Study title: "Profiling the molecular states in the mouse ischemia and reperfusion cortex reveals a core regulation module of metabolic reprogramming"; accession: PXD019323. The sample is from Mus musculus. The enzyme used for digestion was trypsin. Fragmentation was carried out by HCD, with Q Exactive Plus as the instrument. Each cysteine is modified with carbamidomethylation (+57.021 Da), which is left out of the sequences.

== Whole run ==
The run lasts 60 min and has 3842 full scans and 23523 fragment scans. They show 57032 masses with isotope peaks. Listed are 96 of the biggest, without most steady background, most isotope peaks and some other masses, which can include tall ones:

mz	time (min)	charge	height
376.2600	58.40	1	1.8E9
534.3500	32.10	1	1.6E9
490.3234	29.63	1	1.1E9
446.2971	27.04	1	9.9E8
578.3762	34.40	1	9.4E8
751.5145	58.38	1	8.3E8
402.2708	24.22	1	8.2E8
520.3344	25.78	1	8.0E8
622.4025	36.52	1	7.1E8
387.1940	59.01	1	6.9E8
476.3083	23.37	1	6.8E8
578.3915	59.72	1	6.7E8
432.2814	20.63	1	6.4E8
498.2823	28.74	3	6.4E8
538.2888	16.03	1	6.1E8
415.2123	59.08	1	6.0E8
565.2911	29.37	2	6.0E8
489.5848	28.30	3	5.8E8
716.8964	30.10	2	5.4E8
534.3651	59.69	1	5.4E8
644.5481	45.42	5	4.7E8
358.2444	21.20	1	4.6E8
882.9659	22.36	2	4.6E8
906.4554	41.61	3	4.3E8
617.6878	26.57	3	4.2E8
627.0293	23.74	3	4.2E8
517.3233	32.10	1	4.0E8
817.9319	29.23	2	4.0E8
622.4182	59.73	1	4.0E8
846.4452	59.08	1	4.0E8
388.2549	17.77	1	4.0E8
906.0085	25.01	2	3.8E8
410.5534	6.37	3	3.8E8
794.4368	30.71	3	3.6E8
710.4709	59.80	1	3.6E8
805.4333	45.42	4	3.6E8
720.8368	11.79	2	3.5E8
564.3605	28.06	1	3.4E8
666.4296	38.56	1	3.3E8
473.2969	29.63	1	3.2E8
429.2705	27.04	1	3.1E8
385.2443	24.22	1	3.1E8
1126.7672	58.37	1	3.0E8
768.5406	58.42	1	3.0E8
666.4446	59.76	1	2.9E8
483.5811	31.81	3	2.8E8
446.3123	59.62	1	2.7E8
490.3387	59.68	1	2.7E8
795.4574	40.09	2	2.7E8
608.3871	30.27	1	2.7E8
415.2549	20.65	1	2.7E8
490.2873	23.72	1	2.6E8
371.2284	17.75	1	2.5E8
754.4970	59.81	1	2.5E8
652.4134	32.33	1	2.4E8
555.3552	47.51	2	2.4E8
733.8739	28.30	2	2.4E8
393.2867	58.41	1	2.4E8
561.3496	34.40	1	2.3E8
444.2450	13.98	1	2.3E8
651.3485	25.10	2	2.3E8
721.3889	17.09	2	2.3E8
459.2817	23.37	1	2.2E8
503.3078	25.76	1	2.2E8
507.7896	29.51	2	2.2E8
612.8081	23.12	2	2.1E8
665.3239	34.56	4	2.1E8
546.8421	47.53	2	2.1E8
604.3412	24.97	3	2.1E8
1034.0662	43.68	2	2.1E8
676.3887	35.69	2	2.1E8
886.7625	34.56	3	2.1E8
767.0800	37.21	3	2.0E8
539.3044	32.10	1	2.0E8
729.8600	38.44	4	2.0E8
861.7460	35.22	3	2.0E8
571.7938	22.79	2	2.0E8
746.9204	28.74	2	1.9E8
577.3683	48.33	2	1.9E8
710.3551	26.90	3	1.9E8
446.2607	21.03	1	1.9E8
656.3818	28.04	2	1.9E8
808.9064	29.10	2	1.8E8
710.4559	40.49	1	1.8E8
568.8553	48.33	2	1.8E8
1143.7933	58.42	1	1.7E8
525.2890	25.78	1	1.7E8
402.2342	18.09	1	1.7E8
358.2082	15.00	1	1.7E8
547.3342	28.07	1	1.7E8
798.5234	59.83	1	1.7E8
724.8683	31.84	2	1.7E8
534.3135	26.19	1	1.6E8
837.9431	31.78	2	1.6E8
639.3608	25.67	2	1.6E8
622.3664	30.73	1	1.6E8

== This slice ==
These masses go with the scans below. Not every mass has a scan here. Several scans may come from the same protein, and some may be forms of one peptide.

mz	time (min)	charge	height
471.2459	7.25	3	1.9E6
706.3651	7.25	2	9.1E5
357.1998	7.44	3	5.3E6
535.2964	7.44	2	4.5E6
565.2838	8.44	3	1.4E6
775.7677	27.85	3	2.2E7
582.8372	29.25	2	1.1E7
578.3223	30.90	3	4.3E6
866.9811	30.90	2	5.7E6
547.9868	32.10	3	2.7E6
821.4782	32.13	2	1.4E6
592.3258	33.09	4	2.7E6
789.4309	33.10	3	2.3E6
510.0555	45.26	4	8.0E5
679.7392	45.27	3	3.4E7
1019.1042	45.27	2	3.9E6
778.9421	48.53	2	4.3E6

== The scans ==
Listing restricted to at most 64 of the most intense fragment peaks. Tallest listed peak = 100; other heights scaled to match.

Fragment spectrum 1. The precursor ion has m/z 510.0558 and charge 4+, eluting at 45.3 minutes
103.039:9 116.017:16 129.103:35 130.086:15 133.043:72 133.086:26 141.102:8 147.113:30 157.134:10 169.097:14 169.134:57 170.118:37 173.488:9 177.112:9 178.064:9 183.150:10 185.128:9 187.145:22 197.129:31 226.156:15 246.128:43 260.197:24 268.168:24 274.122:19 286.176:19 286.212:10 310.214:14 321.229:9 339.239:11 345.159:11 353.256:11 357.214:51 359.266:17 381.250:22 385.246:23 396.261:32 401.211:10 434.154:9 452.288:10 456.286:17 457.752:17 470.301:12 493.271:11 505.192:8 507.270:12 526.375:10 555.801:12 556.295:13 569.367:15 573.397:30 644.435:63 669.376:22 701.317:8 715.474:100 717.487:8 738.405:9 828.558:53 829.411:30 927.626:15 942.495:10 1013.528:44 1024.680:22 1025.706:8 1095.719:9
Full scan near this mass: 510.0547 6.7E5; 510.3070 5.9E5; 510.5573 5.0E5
Top hit: KPIGLCCIAPVLAAK[hydroxyisobutyryl]VIK - high, 90%
From: Glutamine amidotransferase-like class 1 domain-containing protein 3, mitochondrial (Gatd3, Q9D172)
Labelled peaks:
| m/z | ion |
|---|---|
| 129.103 | y1-H2O |
| 130.086 | y1-NH3 |
| 133.043 | C(cam) immonium |
| 141.102 | internal AP-CO |
| 147.113 | y1 |
| 157.134 | internal IA-CO |
| 169.097 | internal AP |
| 169.134 | internal PV-CO |
| 185.128 | internal IA |
| 197.129 | internal PV |
| 226.156 | b2 |
| 246.128 | internal LC-CO |
| 260.197 | y2 |
| 268.168 | internal PIG |
| 274.122 | internal LC |
| 286.176 | internal AK[hydroxyisobutyryl] |
| 310.214 | internal PVL |
| 321.229 | b3-H2O |
| 339.239 | b3 |
| 345.159 | internal CIA |
| 357.214 | internal AAK[hydroxyisobutyryl] |
| 359.266 | y3 |
| 381.250 | internal PIGL |
| 385.246 | internal AK[hydroxyisobutyryl]V |
| 396.261 | b4 |
| 434.154 | internal LCC |
| 452.288 | internal PVLAA |
| 456.286 | internal AAK[hydroxyisobutyryl]V |
| 470.301 | internal LAAK[hydroxyisobutyryl] |
| 505.192 | internal CCIA |
| 507.270 | b9 2+ |
| 555.801 | b10 2+ |
| 573.397 | y4 |
| 644.435 | y5 |
| 669.376 | b6 |
| 701.317 | internal PIGLCC |
| 715.474 | y6 |
| 828.558 | y7 |
| 829.411 | b7 |
| 927.626 | y8 |
| 942.495 | b8 |
| 1013.528 | b9 |
| 1024.680 | y9 |
| 1095.719 | y10 |

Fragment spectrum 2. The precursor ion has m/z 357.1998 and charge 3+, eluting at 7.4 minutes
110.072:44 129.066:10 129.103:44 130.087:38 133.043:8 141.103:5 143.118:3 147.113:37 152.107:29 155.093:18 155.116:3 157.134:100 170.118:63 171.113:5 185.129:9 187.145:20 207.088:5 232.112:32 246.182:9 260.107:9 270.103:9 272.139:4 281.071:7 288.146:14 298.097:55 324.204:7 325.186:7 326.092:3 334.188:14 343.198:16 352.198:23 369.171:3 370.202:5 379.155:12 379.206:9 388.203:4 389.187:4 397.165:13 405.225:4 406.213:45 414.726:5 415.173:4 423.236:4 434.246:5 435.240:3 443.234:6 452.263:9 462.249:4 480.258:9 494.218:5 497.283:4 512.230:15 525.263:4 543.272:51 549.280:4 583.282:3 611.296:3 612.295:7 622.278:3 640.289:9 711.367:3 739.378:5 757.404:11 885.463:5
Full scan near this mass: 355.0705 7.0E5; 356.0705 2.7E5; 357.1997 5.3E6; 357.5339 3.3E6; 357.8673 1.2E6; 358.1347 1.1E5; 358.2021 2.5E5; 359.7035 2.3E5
Top hit: ALGAK[hydroxyisobutyryl]HCVK - high, 90%
From: Glutamine amidotransferase-like class 1 domain-containing protein 3, mitochondrial (Gatd3, Q9D172)
Labelled peaks:
| m/z | ion |
|---|---|
| 110.072 | H immonium |
| 129.066 | internal GA |
| 129.103 | y1-H2O |
| 130.087 | y1-NH3 |
| 133.043 | C(cam) immonium |
| 143.118 | internal LG-CO |
| 147.113 | y1 |
| 157.134 | a2 |
| 171.113 | internal LG |
| 185.129 | b2 |
| 232.112 | internal CV-CO |
| 246.182 | y2 |
| 260.107 | internal CV |
| 270.103 | internal HC-CO |
| 272.139 | y4 2+ |
| 298.097 | internal HC |
| 324.204 | internal K[hydroxyisobutyryl]H-CO |
| 343.198 | internal GAK[hydroxyisobutyryl] |
| 352.198 | internal K[hydroxyisobutyryl]H |
| 379.206 | y5 2+ |
| 388.203 | y3-H2O |
| 389.187 | y3-NH3 |
| 397.165 | internal HCV |
| 406.213 | y3 |
| 414.726 | y6 2+ |
| 423.236 | internal AK[hydroxyisobutyryl]H |
| 443.234 | y7 2+ |
| 480.258 | internal GAK[hydroxyisobutyryl]H |
| 512.230 | internal K[hydroxyisobutyryl]HC |
| 525.263 | y4-H2O |
| 543.272 | y4 |
| 611.296 | internal K[hydroxyisobutyryl]HCV |
| 757.404 | y5 |
| 885.463 | y7 |

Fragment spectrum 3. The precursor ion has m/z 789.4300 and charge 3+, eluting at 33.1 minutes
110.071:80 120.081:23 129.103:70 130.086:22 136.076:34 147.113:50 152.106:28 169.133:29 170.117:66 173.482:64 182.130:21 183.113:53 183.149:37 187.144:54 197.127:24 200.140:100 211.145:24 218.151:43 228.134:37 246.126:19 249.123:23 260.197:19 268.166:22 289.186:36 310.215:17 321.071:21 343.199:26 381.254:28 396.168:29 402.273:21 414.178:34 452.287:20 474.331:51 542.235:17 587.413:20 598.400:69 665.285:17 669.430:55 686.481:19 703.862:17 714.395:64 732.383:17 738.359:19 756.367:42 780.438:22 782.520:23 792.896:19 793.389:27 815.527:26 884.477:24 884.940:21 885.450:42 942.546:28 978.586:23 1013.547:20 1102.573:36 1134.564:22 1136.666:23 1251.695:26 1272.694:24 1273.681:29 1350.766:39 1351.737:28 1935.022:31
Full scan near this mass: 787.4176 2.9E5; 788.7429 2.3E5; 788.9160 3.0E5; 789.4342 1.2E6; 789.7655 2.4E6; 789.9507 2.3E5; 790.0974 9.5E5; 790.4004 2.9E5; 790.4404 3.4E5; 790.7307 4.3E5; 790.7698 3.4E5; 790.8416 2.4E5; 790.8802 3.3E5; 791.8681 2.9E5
Top hit: EFHGAK[hydroxyisobutyryl]KPIGLCCIAPVLAAK - high, 90%
From: Glutamine amidotransferase-like class 1 domain-containing protein 3, mitochondrial (Gatd3, Q9D172)
Labelled peaks:
| m/z | ion |
|---|---|
| 110.071 | H immonium |
| 120.081 | F immonium |
| 129.103 | y1-H2O |
| 130.086 | y1-NH3 |
| 147.113 | y1 |
| 200.140 | y2-H2O |
| 218.151 | y2 |
| 249.123 | a2 |
| 268.166 | internal PIG |
| 289.186 | y3 |
| 310.215 | internal PVL |
| 343.199 | internal GAK[hydroxyisobutyryl] |
| 396.168 | b3-H2O |
| 402.273 | y4 |
| 414.178 | b3 |
| 452.287 | internal PVLAA |
| 542.235 | b5 |
| 598.400 | y6 |
| 669.430 | y7 |
| 703.862 | b12-H2O 2+ |
| 738.359 | b6-H2O |
| 756.367 | b6 |
| 782.520 | y8 |
| 792.896 | b13 2+ |
| 884.477 | b7 |
| 884.940 | b15 2+ |
| 942.546 | y9 |
| 1102.573 | y10 |
| 1272.694 | y12 |

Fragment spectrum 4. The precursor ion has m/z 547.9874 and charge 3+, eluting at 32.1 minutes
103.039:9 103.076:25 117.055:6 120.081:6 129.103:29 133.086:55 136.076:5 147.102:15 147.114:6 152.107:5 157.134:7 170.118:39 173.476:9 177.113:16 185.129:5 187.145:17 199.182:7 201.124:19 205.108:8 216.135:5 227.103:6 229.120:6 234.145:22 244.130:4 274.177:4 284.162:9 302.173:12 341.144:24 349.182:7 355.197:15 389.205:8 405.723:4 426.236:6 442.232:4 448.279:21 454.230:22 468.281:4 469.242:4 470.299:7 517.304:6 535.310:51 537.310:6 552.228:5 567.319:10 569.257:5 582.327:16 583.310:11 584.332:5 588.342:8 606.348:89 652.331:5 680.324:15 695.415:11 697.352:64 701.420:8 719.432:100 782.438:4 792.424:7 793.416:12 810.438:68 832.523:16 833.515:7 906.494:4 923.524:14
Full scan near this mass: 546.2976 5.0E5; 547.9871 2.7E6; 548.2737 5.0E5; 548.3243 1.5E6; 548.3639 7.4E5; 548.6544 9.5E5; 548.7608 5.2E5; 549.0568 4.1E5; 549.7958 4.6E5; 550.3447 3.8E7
Top hit: DLKPENLLLASK[hydroxyisobutyryl]SK - high, 90%
From: Calcium/calmodulin-dependent protein kinase type II subunit delta (Camk2d, Q6PHZ2)
Labelled peaks:
| m/z | ion |
|---|---|
| 129.103 | y1-H2O |
| 147.114 | y1 |
| 157.134 | internal LA-CO |
| 185.129 | internal LA |
| 201.124 | a2 |
| 216.135 | y2-H2O |
| 227.103 | internal PE |
| 229.120 | b2 |
| 234.145 | y2 |
| 274.177 | internal SK[hydroxyisobutyryl]-CO |
| 284.162 | internal SK[hydroxyisobutyryl]-H2O |
| 302.173 | internal SK[hydroxyisobutyryl] |
| 341.144 | internal PEN |
| 349.182 | b6 2+ |
| 355.197 | internal KPE |
| 389.205 | internal SK[hydroxyisobutyryl]S |
| 405.723 | b7 2+ |
| 448.279 | y3 |
| 454.230 | internal PENL |
| 468.281 | internal LKPE |
| 469.242 | internal KPEN |
| 517.304 | y4-H2O |
| 535.310 | y4 |
| 567.319 | internal PENLL |
| 583.310 | b5 |
| 588.342 | y5-H2O |
| 606.348 | y5 |
| 680.324 | b6-NH3 |
| 697.352 | b6 |
| 701.420 | y6-H2O |
| 719.432 | y6 |
| 782.438 | a7 |
| 792.424 | b7-H2O |
| 793.416 | b7-NH3 |
| 810.438 | b7 |
| 832.523 | y7 |
| 906.494 | b8-NH3 |
| 923.524 | b8 |

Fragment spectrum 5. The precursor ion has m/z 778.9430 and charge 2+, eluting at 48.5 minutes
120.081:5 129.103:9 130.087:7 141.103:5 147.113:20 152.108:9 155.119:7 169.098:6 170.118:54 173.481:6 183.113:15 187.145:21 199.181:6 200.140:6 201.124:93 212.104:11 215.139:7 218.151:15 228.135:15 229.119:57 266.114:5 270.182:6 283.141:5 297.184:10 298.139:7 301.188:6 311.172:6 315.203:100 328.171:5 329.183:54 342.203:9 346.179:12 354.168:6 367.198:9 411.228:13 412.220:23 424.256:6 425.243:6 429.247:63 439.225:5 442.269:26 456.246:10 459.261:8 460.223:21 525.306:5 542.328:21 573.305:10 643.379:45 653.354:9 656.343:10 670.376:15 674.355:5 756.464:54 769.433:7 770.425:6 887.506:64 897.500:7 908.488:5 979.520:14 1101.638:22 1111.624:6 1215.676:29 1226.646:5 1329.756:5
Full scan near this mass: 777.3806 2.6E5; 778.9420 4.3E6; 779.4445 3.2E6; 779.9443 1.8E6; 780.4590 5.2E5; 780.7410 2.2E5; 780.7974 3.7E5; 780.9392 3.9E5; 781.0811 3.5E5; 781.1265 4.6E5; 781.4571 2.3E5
Top hit: DLINK[hydroxyisobutyryl]MLTINPAK - high, 90%
From: Calcium/calmodulin-dependent protein kinase type II subunit delta (Camk2d, Q6PHZ2)
Labelled peaks:
| m/z | ion |
|---|---|
| 129.103 | y1-H2O |
| 130.087 | y1-NH3 |
| 141.103 | internal PA-CO |
| 147.113 | y1 |
| 169.098 | internal PA |
| 187.145 | internal LT-CO |
| 200.140 | y2-H2O |
| 201.124 | a2 |
| 212.104 | internal NP |
| 215.139 | internal LT |
| 218.151 | y2 |
| 228.135 | internal IN |
| 229.119 | b2 |
| 283.141 | internal NPA |
| 301.188 | internal NK[hydroxyisobutyryl]-CO |
| 315.203 | y3 |
| 329.183 | internal NK[hydroxyisobutyryl] |
| 342.203 | b3 |
| 346.179 | internal K[hydroxyisobutyryl]M |
| 412.220 | y4-NH3 |
| 429.247 | y4 |
| 442.269 | internal INK[hydroxyisobutyryl] |
| 456.246 | b4 |
| 460.223 | internal NK[hydroxyisobutyryl]M |
| 525.306 | y5-NH3 |
| 542.328 | y5 |
| 573.305 | internal INK[hydroxyisobutyryl]M |
| 643.379 | y6 |
| 653.354 | b5-NH3 |
| 670.376 | b5 |
| 756.464 | y7 |
| 770.425 | precursor-NH3 2+ |
| 887.506 | y8 |
| 1101.638 | y9 |
| 1215.676 | y10 |

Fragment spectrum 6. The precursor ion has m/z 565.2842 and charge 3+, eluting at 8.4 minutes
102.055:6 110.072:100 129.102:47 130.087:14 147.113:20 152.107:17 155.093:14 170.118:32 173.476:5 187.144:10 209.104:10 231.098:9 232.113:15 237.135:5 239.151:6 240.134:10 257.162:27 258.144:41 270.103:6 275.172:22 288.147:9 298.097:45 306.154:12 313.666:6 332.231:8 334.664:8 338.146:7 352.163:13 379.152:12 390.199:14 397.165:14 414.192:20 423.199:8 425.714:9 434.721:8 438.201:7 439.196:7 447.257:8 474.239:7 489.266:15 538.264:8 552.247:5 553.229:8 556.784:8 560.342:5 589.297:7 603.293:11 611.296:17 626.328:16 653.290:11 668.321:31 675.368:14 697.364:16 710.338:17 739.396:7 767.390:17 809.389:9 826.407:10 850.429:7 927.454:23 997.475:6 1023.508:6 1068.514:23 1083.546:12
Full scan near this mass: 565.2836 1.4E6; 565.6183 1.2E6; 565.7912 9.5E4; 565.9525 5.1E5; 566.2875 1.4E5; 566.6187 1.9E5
Top hit: HCVK[hydroxyisobutyryl]GVTEAHVDQK - high, 90%
From: Glutamine amidotransferase-like class 1 domain-containing protein 3, mitochondrial (Gatd3, Q9D172)
Labelled peaks:
| m/z | ion |
|---|---|
| 102.055 | E immonium |
| 110.072 | H immonium |
| 129.102 | y1-H2O |
| 130.087 | y1-NH3 |
| 147.113 | y1 |
| 209.104 | internal AH |
| 231.098 | internal TE |
| 237.135 | internal HV |
| 257.162 | y2-H2O |
| 258.144 | y2-NH3 |
| 270.103 | a2 |
| 275.172 | y2 |
| 298.097 | b2 |
| 306.154 | b4 2+ |
| 313.666 | y5 2+ |
| 334.664 | b5 2+ |
| 338.146 | internal EAH |
| 352.163 | internal HVD |
| 379.152 | b3-H2O |
| 390.199 | y3 |
| 397.165 | b3 |
| 423.199 | internal AHVD |
| 425.714 | b7-H2O 2+ |
| 434.721 | b7 2+ |
| 439.196 | internal TEAH |
| 474.239 | internal CVK[hydroxyisobutyryl] |
| 489.266 | y4 |
| 603.293 | b10 2+ |
| 611.296 | b4 |
| 626.328 | y5 |
| 668.321 | b5 |
| 697.364 | y6 |
| 710.338 | b12 2+ |
| 739.396 | a6 |
| 767.390 | b6 |
| 809.389 | y7-NH3 |
| 826.407 | y7 |
| 850.429 | b7-H2O |
| 927.454 | y8 |
| 997.475 | b8 |
| 1068.514 | b9 |
| 1083.546 | y10 |

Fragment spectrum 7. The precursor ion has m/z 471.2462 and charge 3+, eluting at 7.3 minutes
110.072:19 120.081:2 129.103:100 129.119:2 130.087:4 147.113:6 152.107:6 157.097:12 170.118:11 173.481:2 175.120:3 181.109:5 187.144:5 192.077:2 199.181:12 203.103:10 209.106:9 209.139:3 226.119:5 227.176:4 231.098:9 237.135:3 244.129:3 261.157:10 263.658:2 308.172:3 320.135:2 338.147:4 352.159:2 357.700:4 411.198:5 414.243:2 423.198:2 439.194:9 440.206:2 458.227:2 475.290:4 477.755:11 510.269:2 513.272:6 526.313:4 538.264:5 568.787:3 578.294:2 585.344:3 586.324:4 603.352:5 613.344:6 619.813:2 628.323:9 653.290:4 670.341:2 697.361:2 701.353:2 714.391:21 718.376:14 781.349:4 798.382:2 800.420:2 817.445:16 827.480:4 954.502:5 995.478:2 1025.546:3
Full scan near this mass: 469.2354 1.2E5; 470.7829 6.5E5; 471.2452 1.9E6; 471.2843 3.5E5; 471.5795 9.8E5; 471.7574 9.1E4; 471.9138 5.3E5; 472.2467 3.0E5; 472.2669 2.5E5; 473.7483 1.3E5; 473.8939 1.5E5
Top hit: GVTEAHVDQK[hydroxyisobutyryl]NK - high, 90%
From: Glutamine amidotransferase-like class 1 domain-containing protein 3, mitochondrial (Gatd3, Q9D172)
Labelled peaks:
| m/z | ion |
|---|---|
| 110.072 | H immonium |
| 129.103 | a2 |
| 130.087 | y1-NH3 |
| 147.113 | y1 |
| 157.097 | b2 |
| 181.109 | internal AH-CO |
| 203.103 | internal TE-CO |
| 209.106 | internal AH |
| 209.139 | internal HV-CO |
| 231.098 | internal TE |
| 237.135 | internal HV |
| 244.129 | y2-NH3 |
| 261.157 | y2 |
| 308.172 | internal AHV |
| 320.135 | internal EAH-H2O |
| 338.147 | internal EAH |
| 423.198 | internal AHVD |
| 439.194 | internal TEAH |
| 458.227 | b5 |
| 475.290 | y3 |
| 477.755 | y7 2+ |
| 513.272 | y8 2+ |
| 568.787 | y9-H2O 2+ |
| 586.324 | y4-NH3 |
| 603.352 | y4 |
| 619.813 | y10-NH3 2+ |
| 628.323 | y10 2+ |
| 701.353 | y5-NH3 |
| 718.376 | y5 |
| 800.420 | y6-NH3 |
| 817.445 | y6 |
| 954.502 | y7 |
| 1025.546 | y8 |

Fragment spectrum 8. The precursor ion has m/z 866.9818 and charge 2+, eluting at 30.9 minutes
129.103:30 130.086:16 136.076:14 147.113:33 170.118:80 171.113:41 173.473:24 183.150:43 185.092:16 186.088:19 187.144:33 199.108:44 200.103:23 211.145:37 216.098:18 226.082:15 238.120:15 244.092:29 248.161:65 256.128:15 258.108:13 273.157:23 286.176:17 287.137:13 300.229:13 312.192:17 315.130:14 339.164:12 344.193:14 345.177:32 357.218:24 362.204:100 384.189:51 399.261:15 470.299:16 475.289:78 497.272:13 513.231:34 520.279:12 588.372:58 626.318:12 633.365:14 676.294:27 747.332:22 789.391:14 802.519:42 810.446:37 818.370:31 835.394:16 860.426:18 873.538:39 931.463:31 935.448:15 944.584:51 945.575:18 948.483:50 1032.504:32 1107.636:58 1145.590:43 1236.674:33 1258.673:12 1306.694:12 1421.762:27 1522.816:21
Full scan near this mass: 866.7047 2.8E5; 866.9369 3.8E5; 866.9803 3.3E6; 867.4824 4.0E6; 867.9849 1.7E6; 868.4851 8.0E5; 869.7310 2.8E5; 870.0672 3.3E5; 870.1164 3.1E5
Top hit: IPTGQEYAAK[hydroxyisobutyryl]IINTK - high, 90%
From: Calcium/calmodulin-dependent protein kinase type II subunit delta (Camk2d, Q6PHZ2)
Labelled peaks:
| m/z | ion |
|---|---|
| 129.103 | y1-H2O |
| 130.086 | y1-NH3 |
| 136.076 | Y immonium |
| 147.113 | y1 |
| 171.113 | internal PT-CO |
| 183.150 | a2 |
| 186.088 | internal GQ |
| 199.108 | internal PT |
| 211.145 | b2 |
| 216.098 | internal NT |
| 238.120 | internal PTG-H2O |
| 248.161 | y2 |
| 256.128 | internal PTG |
| 258.108 | internal QE |
| 286.176 | internal AK[hydroxyisobutyryl] |
| 287.137 | internal TGQ |
| 312.192 | b3 |
| 315.130 | internal GQE |
| 344.193 | y3-H2O |
| 345.177 | y3-NH3 |
| 362.204 | y3 |
| 384.189 | internal PTGQ |
| 399.261 | internal AK[hydroxyisobutyryl]I |
| 470.299 | internal AAK[hydroxyisobutyryl]I |
| 475.289 | y4 |
| 497.272 | b5 |
| 513.231 | internal PTGQE |
| 520.279 | internal YAAK[hydroxyisobutyryl] |
| 588.372 | y5 |
| 626.318 | b6 |
| 676.294 | internal PTGQEY |
| 789.391 | b7 |
| 802.519 | y6 |
| 810.446 | y14 2+ |
| 860.426 | b8 |
| 873.538 | y7 |
| 931.463 | b9 |
| 944.584 | y8 |
| 1107.636 | y9 |
| 1145.590 | b10 |
| 1236.674 | y10 |
| 1258.673 | b11 |
| 1421.762 | y12 |
| 1522.816 | y13 |

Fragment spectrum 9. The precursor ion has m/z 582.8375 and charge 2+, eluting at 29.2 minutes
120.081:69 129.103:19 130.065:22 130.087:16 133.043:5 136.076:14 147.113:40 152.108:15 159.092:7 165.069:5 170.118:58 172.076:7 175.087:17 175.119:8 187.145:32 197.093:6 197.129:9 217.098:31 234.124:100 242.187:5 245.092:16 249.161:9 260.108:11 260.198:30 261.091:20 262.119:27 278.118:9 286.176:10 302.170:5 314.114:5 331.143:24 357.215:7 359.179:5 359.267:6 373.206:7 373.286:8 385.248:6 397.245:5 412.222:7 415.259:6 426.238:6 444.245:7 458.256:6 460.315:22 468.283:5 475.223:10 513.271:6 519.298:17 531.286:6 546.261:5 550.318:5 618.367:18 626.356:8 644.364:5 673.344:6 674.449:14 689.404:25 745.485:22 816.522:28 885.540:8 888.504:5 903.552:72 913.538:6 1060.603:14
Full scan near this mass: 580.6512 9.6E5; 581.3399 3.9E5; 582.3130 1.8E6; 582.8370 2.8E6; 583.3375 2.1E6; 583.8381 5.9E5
Top hit: NFSAAK[hydroxyisobutyryl]SLLK - high, 90%
From: Calcium/calmodulin-dependent protein kinase type II subunit delta (Camk2d, Q6PHZ2)
Labelled peaks:
| m/z | ion |
|---|---|
| 120.081 | F immonium |
| 129.103 | y1-H2O |
| 130.087 | y1-NH3 |
| 147.113 | y1 |
| 234.124 | a2 |
| 242.187 | y2-H2O |
| 245.092 | b2-NH3 |
| 260.198 | y2 |
| 262.119 | b2 |
| 286.176 | internal AK[hydroxyisobutyryl] |
| 302.170 | internal K[hydroxyisobutyryl]S |
| 331.143 | b3-H2O |
| 357.215 | internal AAK[hydroxyisobutyryl] |
| 373.206 | internal AK[hydroxyisobutyryl]S |
| 373.286 | y3 |
| 397.245 | internal K[hydroxyisobutyryl]SL-H2O |
| 415.259 | internal K[hydroxyisobutyryl]SL |
| 444.245 | internal SAAK[hydroxyisobutyryl] |
| 460.315 | y4 |
| 674.449 | y5 |
| 745.485 | y6 |
| 816.522 | y7 |
| 885.540 | y8-H2O |
| 903.552 | y8 |

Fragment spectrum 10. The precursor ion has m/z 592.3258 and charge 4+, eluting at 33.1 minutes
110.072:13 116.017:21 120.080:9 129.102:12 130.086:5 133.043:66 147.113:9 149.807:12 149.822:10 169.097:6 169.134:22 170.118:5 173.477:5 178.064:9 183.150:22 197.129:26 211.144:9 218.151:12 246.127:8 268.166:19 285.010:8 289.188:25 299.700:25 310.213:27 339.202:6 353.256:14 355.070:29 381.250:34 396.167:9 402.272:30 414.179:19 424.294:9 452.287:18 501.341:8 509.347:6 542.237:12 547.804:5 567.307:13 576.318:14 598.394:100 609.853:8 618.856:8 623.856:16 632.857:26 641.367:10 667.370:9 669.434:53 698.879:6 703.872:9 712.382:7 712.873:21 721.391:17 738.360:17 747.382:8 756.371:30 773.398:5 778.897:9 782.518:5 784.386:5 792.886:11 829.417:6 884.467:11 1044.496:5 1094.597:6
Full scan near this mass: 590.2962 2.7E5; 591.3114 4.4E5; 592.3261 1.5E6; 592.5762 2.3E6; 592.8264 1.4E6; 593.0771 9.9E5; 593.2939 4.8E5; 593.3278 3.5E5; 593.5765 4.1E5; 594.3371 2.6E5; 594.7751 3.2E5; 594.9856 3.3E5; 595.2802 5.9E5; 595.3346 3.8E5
The same neutral mass as scan 3, in a different charge state and at about the same time. The peaks in common include that scan's b13 2+, y1, y2, y3, y4, y6, y7 and y8.
Top hit: EFHGAK[hydroxyisobutyryl]KPIGLCCIAPVLAAK - high, 85%
From: Glutamine amidotransferase-like class 1 domain-containing protein 3, mitochondrial (Gatd3, Q9D172)
Labelled peaks:
| m/z | ion |
|---|---|
| 110.072 | H immonium |
| 120.080 | F immonium |
| 129.102 | y1-H2O |
| 130.086 | y1-NH3 |
| 133.043 | C(cam) immonium |
| 147.113 | y1 |
| 169.097 | internal AP |
| 169.134 | internal PV-CO |
| 183.150 | internal PI-CO |
| 197.129 | internal PV |
| 211.144 | internal PI |
| 218.151 | y2 |
| 268.166 | internal PIG |
| 289.188 | y3 |
| 299.700 | y6 2+ |
| 310.213 | internal PVL |
| 381.250 | internal PIGL |
| 396.167 | b3-H2O |
| 402.272 | y4 |
| 414.179 | b3 |
| 452.287 | internal PVLAA |
| 501.341 | y5 |
| 542.237 | b5 |
| 547.804 | b9 2+ |
| 567.307 | b10-H2O 2+ |
| 576.318 | b10 2+ |
| 598.394 | y6 |
| 623.856 | b11-H2O 2+ |
| 632.857 | b11 2+ |
| 669.434 | y7 |
| 703.872 | b12-H2O 2+ |
| 712.873 | b12 2+ |
| 738.360 | b6-H2O |
| 756.371 | b6 |
| 782.518 | y8 |
| 792.886 | b13 2+ |
| 884.467 | b7 |
| 1094.597 | b9 |

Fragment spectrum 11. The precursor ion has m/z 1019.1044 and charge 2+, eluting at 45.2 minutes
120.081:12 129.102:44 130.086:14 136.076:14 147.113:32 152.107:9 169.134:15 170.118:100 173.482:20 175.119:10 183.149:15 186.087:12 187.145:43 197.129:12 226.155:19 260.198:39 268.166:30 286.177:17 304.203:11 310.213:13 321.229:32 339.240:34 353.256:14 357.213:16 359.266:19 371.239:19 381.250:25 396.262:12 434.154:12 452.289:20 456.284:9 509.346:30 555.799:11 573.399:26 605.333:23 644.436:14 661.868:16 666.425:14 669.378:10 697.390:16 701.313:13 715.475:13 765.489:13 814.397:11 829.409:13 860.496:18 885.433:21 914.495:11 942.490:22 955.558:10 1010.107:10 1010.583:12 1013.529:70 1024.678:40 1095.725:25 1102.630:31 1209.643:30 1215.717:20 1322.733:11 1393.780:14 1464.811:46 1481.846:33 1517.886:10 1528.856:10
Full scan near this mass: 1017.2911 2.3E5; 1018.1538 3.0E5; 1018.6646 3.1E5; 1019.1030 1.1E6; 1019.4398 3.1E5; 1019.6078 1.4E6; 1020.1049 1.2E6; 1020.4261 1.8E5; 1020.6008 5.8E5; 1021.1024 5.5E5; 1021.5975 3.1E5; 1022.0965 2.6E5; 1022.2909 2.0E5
Same neutral mass as scan 1, at another charge and at about the same time. Recurring here: scan 1's y1, y2, y3, y4, y5, y6, y9 and y10.
Top hit: KPIGLCCIAPVLAAK[hydroxyisobutyryl]VIK - high, 90%
From: Glutamine amidotransferase-like class 1 domain-containing protein 3, mitochondrial (Gatd3, Q9D172)
Labelled peaks:
| m/z | ion |
|---|---|
| 129.102 | y1-H2O |
| 130.086 | y1-NH3 |
| 147.113 | y1 |
| 169.134 | internal PV-CO |
| 197.129 | internal PV |
| 226.155 | b2 |
| 260.198 | y2 |
| 268.166 | internal PIG |
| 286.177 | internal AK[hydroxyisobutyryl] |
| 310.213 | internal PVL |
| 321.229 | b3-H2O |
| 339.240 | b3 |
| 357.213 | internal AAK[hydroxyisobutyryl] |
| 359.266 | y3 |
| 381.250 | internal PIGL |
| 396.262 | b4 |
| 434.154 | internal LCC |
| 452.289 | internal PVLAA |
| 456.284 | internal AAK[hydroxyisobutyryl]V |
| 509.346 | b5 |
| 555.799 | b10 2+ |
| 573.399 | y4 |
| 605.333 | b11 2+ |
| 644.436 | y5 |
| 661.868 | b12 2+ |
| 666.425 | internal PVLAAK[hydroxyisobutyryl] |
| 669.378 | b6 |
| 697.390 | b13 2+ |
| 701.313 | internal PIGLCC |
| 715.475 | y6 |
| 829.409 | b7 |
| 914.495 | a8 |
| 942.490 | b8 |
| 1010.107 | precursor-H2O 2+ |
| 1010.583 | precursor-NH3 2+ |
| 1013.529 | b9 |
| 1024.678 | y9 |
| 1095.725 | y10 |
| 1209.643 | b11 |
| 1322.733 | b12 |
| 1393.780 | b13 |
| 1464.811 | b14 |
| 1528.856 | y13 |

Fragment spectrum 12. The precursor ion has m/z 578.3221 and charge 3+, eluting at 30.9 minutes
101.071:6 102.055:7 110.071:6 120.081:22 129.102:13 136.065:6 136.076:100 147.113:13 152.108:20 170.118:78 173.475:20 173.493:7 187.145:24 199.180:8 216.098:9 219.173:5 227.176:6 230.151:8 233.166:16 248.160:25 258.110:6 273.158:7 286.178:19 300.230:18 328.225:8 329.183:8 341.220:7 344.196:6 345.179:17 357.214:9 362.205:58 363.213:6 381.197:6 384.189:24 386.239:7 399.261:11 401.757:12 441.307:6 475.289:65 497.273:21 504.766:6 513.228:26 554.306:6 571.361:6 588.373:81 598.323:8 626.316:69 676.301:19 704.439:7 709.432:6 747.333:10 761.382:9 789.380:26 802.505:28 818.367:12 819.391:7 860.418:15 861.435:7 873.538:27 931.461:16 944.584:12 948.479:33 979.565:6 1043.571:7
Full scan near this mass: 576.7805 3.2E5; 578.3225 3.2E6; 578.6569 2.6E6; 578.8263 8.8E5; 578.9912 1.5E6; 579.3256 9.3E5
Same neutral mass as scan 8, at another charge and at about the same time. The peaks in common include that scan's y1, y2, y3, y4, y5, y6, y7 and y8.
Top hit: IPTGQEYAAK[hydroxyisobutyryl]IINTK - high, 90%
From: Calcium/calmodulin-dependent protein kinase type II subunit delta (Camk2d, Q6PHZ2)
Labelled peaks:
| m/z | ion |
|---|---|
| 101.071 | Q immonium |
| 102.055 | E immonium |
| 129.102 | y1-H2O |
| 136.076 | Y immonium |
| 147.113 | y1 |
| 199.180 | internal II-CO |
| 216.098 | internal NT |
| 227.176 | internal II |
| 230.151 | y2-H2O |
| 248.160 | y2 |
| 258.110 | internal QE |
| 286.178 | y5-NH3 2+ |
| 300.230 | internal K[hydroxyisobutyryl]I-CO |
| 328.225 | internal K[hydroxyisobutyryl]I |
| 329.183 | internal INT |
| 341.220 | internal IIN |
| 344.196 | y3-H2O |
| 345.179 | y3-NH3 |
| 357.214 | internal AAK[hydroxyisobutyryl] |
| 362.205 | y3 |
| 384.189 | internal PTGQ |
| 399.261 | internal AK[hydroxyisobutyryl]I |
| 401.757 | y6 2+ |
| 441.307 | internal K[hydroxyisobutyryl]II |
| 475.289 | y4 |
| 497.273 | b5 |
| 513.228 | internal PTGQE |
| 588.373 | y5 |
| 598.323 | a6 |
| 626.316 | b6 |
| 761.382 | a7 |
| 789.380 | b7 |
| 802.505 | y6 |
| 860.418 | b8 |
| 873.538 | y7 |
| 931.461 | b9 |
| 944.584 | y8 |

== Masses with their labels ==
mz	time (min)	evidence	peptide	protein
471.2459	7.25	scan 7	GVTEAHVDQK[hydroxyisobutyryl]NK	Gatd3
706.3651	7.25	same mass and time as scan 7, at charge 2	GVTEAHVDQK[hydroxyisobutyryl]NK	Gatd3
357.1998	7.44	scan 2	ALGAK[hydroxyisobutyryl]HCVK	Gatd3
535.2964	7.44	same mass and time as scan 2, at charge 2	ALGAK[hydroxyisobutyryl]HCVK	Gatd3
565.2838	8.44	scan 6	HCVK[hydroxyisobutyryl]GVTEAHVDQK	Gatd3
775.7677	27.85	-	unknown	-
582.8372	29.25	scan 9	NFSAAK[hydroxyisobutyryl]SLLK	Camk2d
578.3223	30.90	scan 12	IPTGQEYAAK[hydroxyisobutyryl]IINTK	Camk2d
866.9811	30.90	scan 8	IPTGQEYAAK[hydroxyisobutyryl]IINTK	Camk2d
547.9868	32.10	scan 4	DLKPENLLLASK[hydroxyisobutyryl]SK	Camk2d
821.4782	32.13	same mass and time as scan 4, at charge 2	DLKPENLLLASK[hydroxyisobutyryl]SK	Camk2d
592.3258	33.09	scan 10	EFHGAK[hydroxyisobutyryl]KPIGLCCIAPVLAAK	Gatd3
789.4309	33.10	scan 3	EFHGAK[hydroxyisobutyryl]KPIGLCCIAPVLAAK	Gatd3
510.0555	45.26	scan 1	KPIGLCCIAPVLAAK[hydroxyisobutyryl]VIK	Gatd3
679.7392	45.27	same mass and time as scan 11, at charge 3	KPIGLCCIAPVLAAK[hydroxyisobutyryl]VIK	Gatd3
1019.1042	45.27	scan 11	KPIGLCCIAPVLAAK[hydroxyisobutyryl]VIK	Gatd3
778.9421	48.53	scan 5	DLINK[hydroxyisobutyryl]MLTINPAK	Camk2d

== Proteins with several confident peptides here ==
- Scans 1, 2, 3, 6, 7, 10 and 11: 5 peptides of Glutamine amidotransferase-like class 1 domain-containing protein 3, mitochondrial (Gatd3, Q9D172). These scans cover residues 163-186 and 213-233 of its 266 residues.
- Scans 4, 5, 8, 9 and 12: 4 peptides of Calcium/calmodulin-dependent protein kinase type II subunit delta (Camk2d, Q6PHZ2). These scans cover residues 34-48, 136-149, 247-259 and 313-322 of its 499 residues.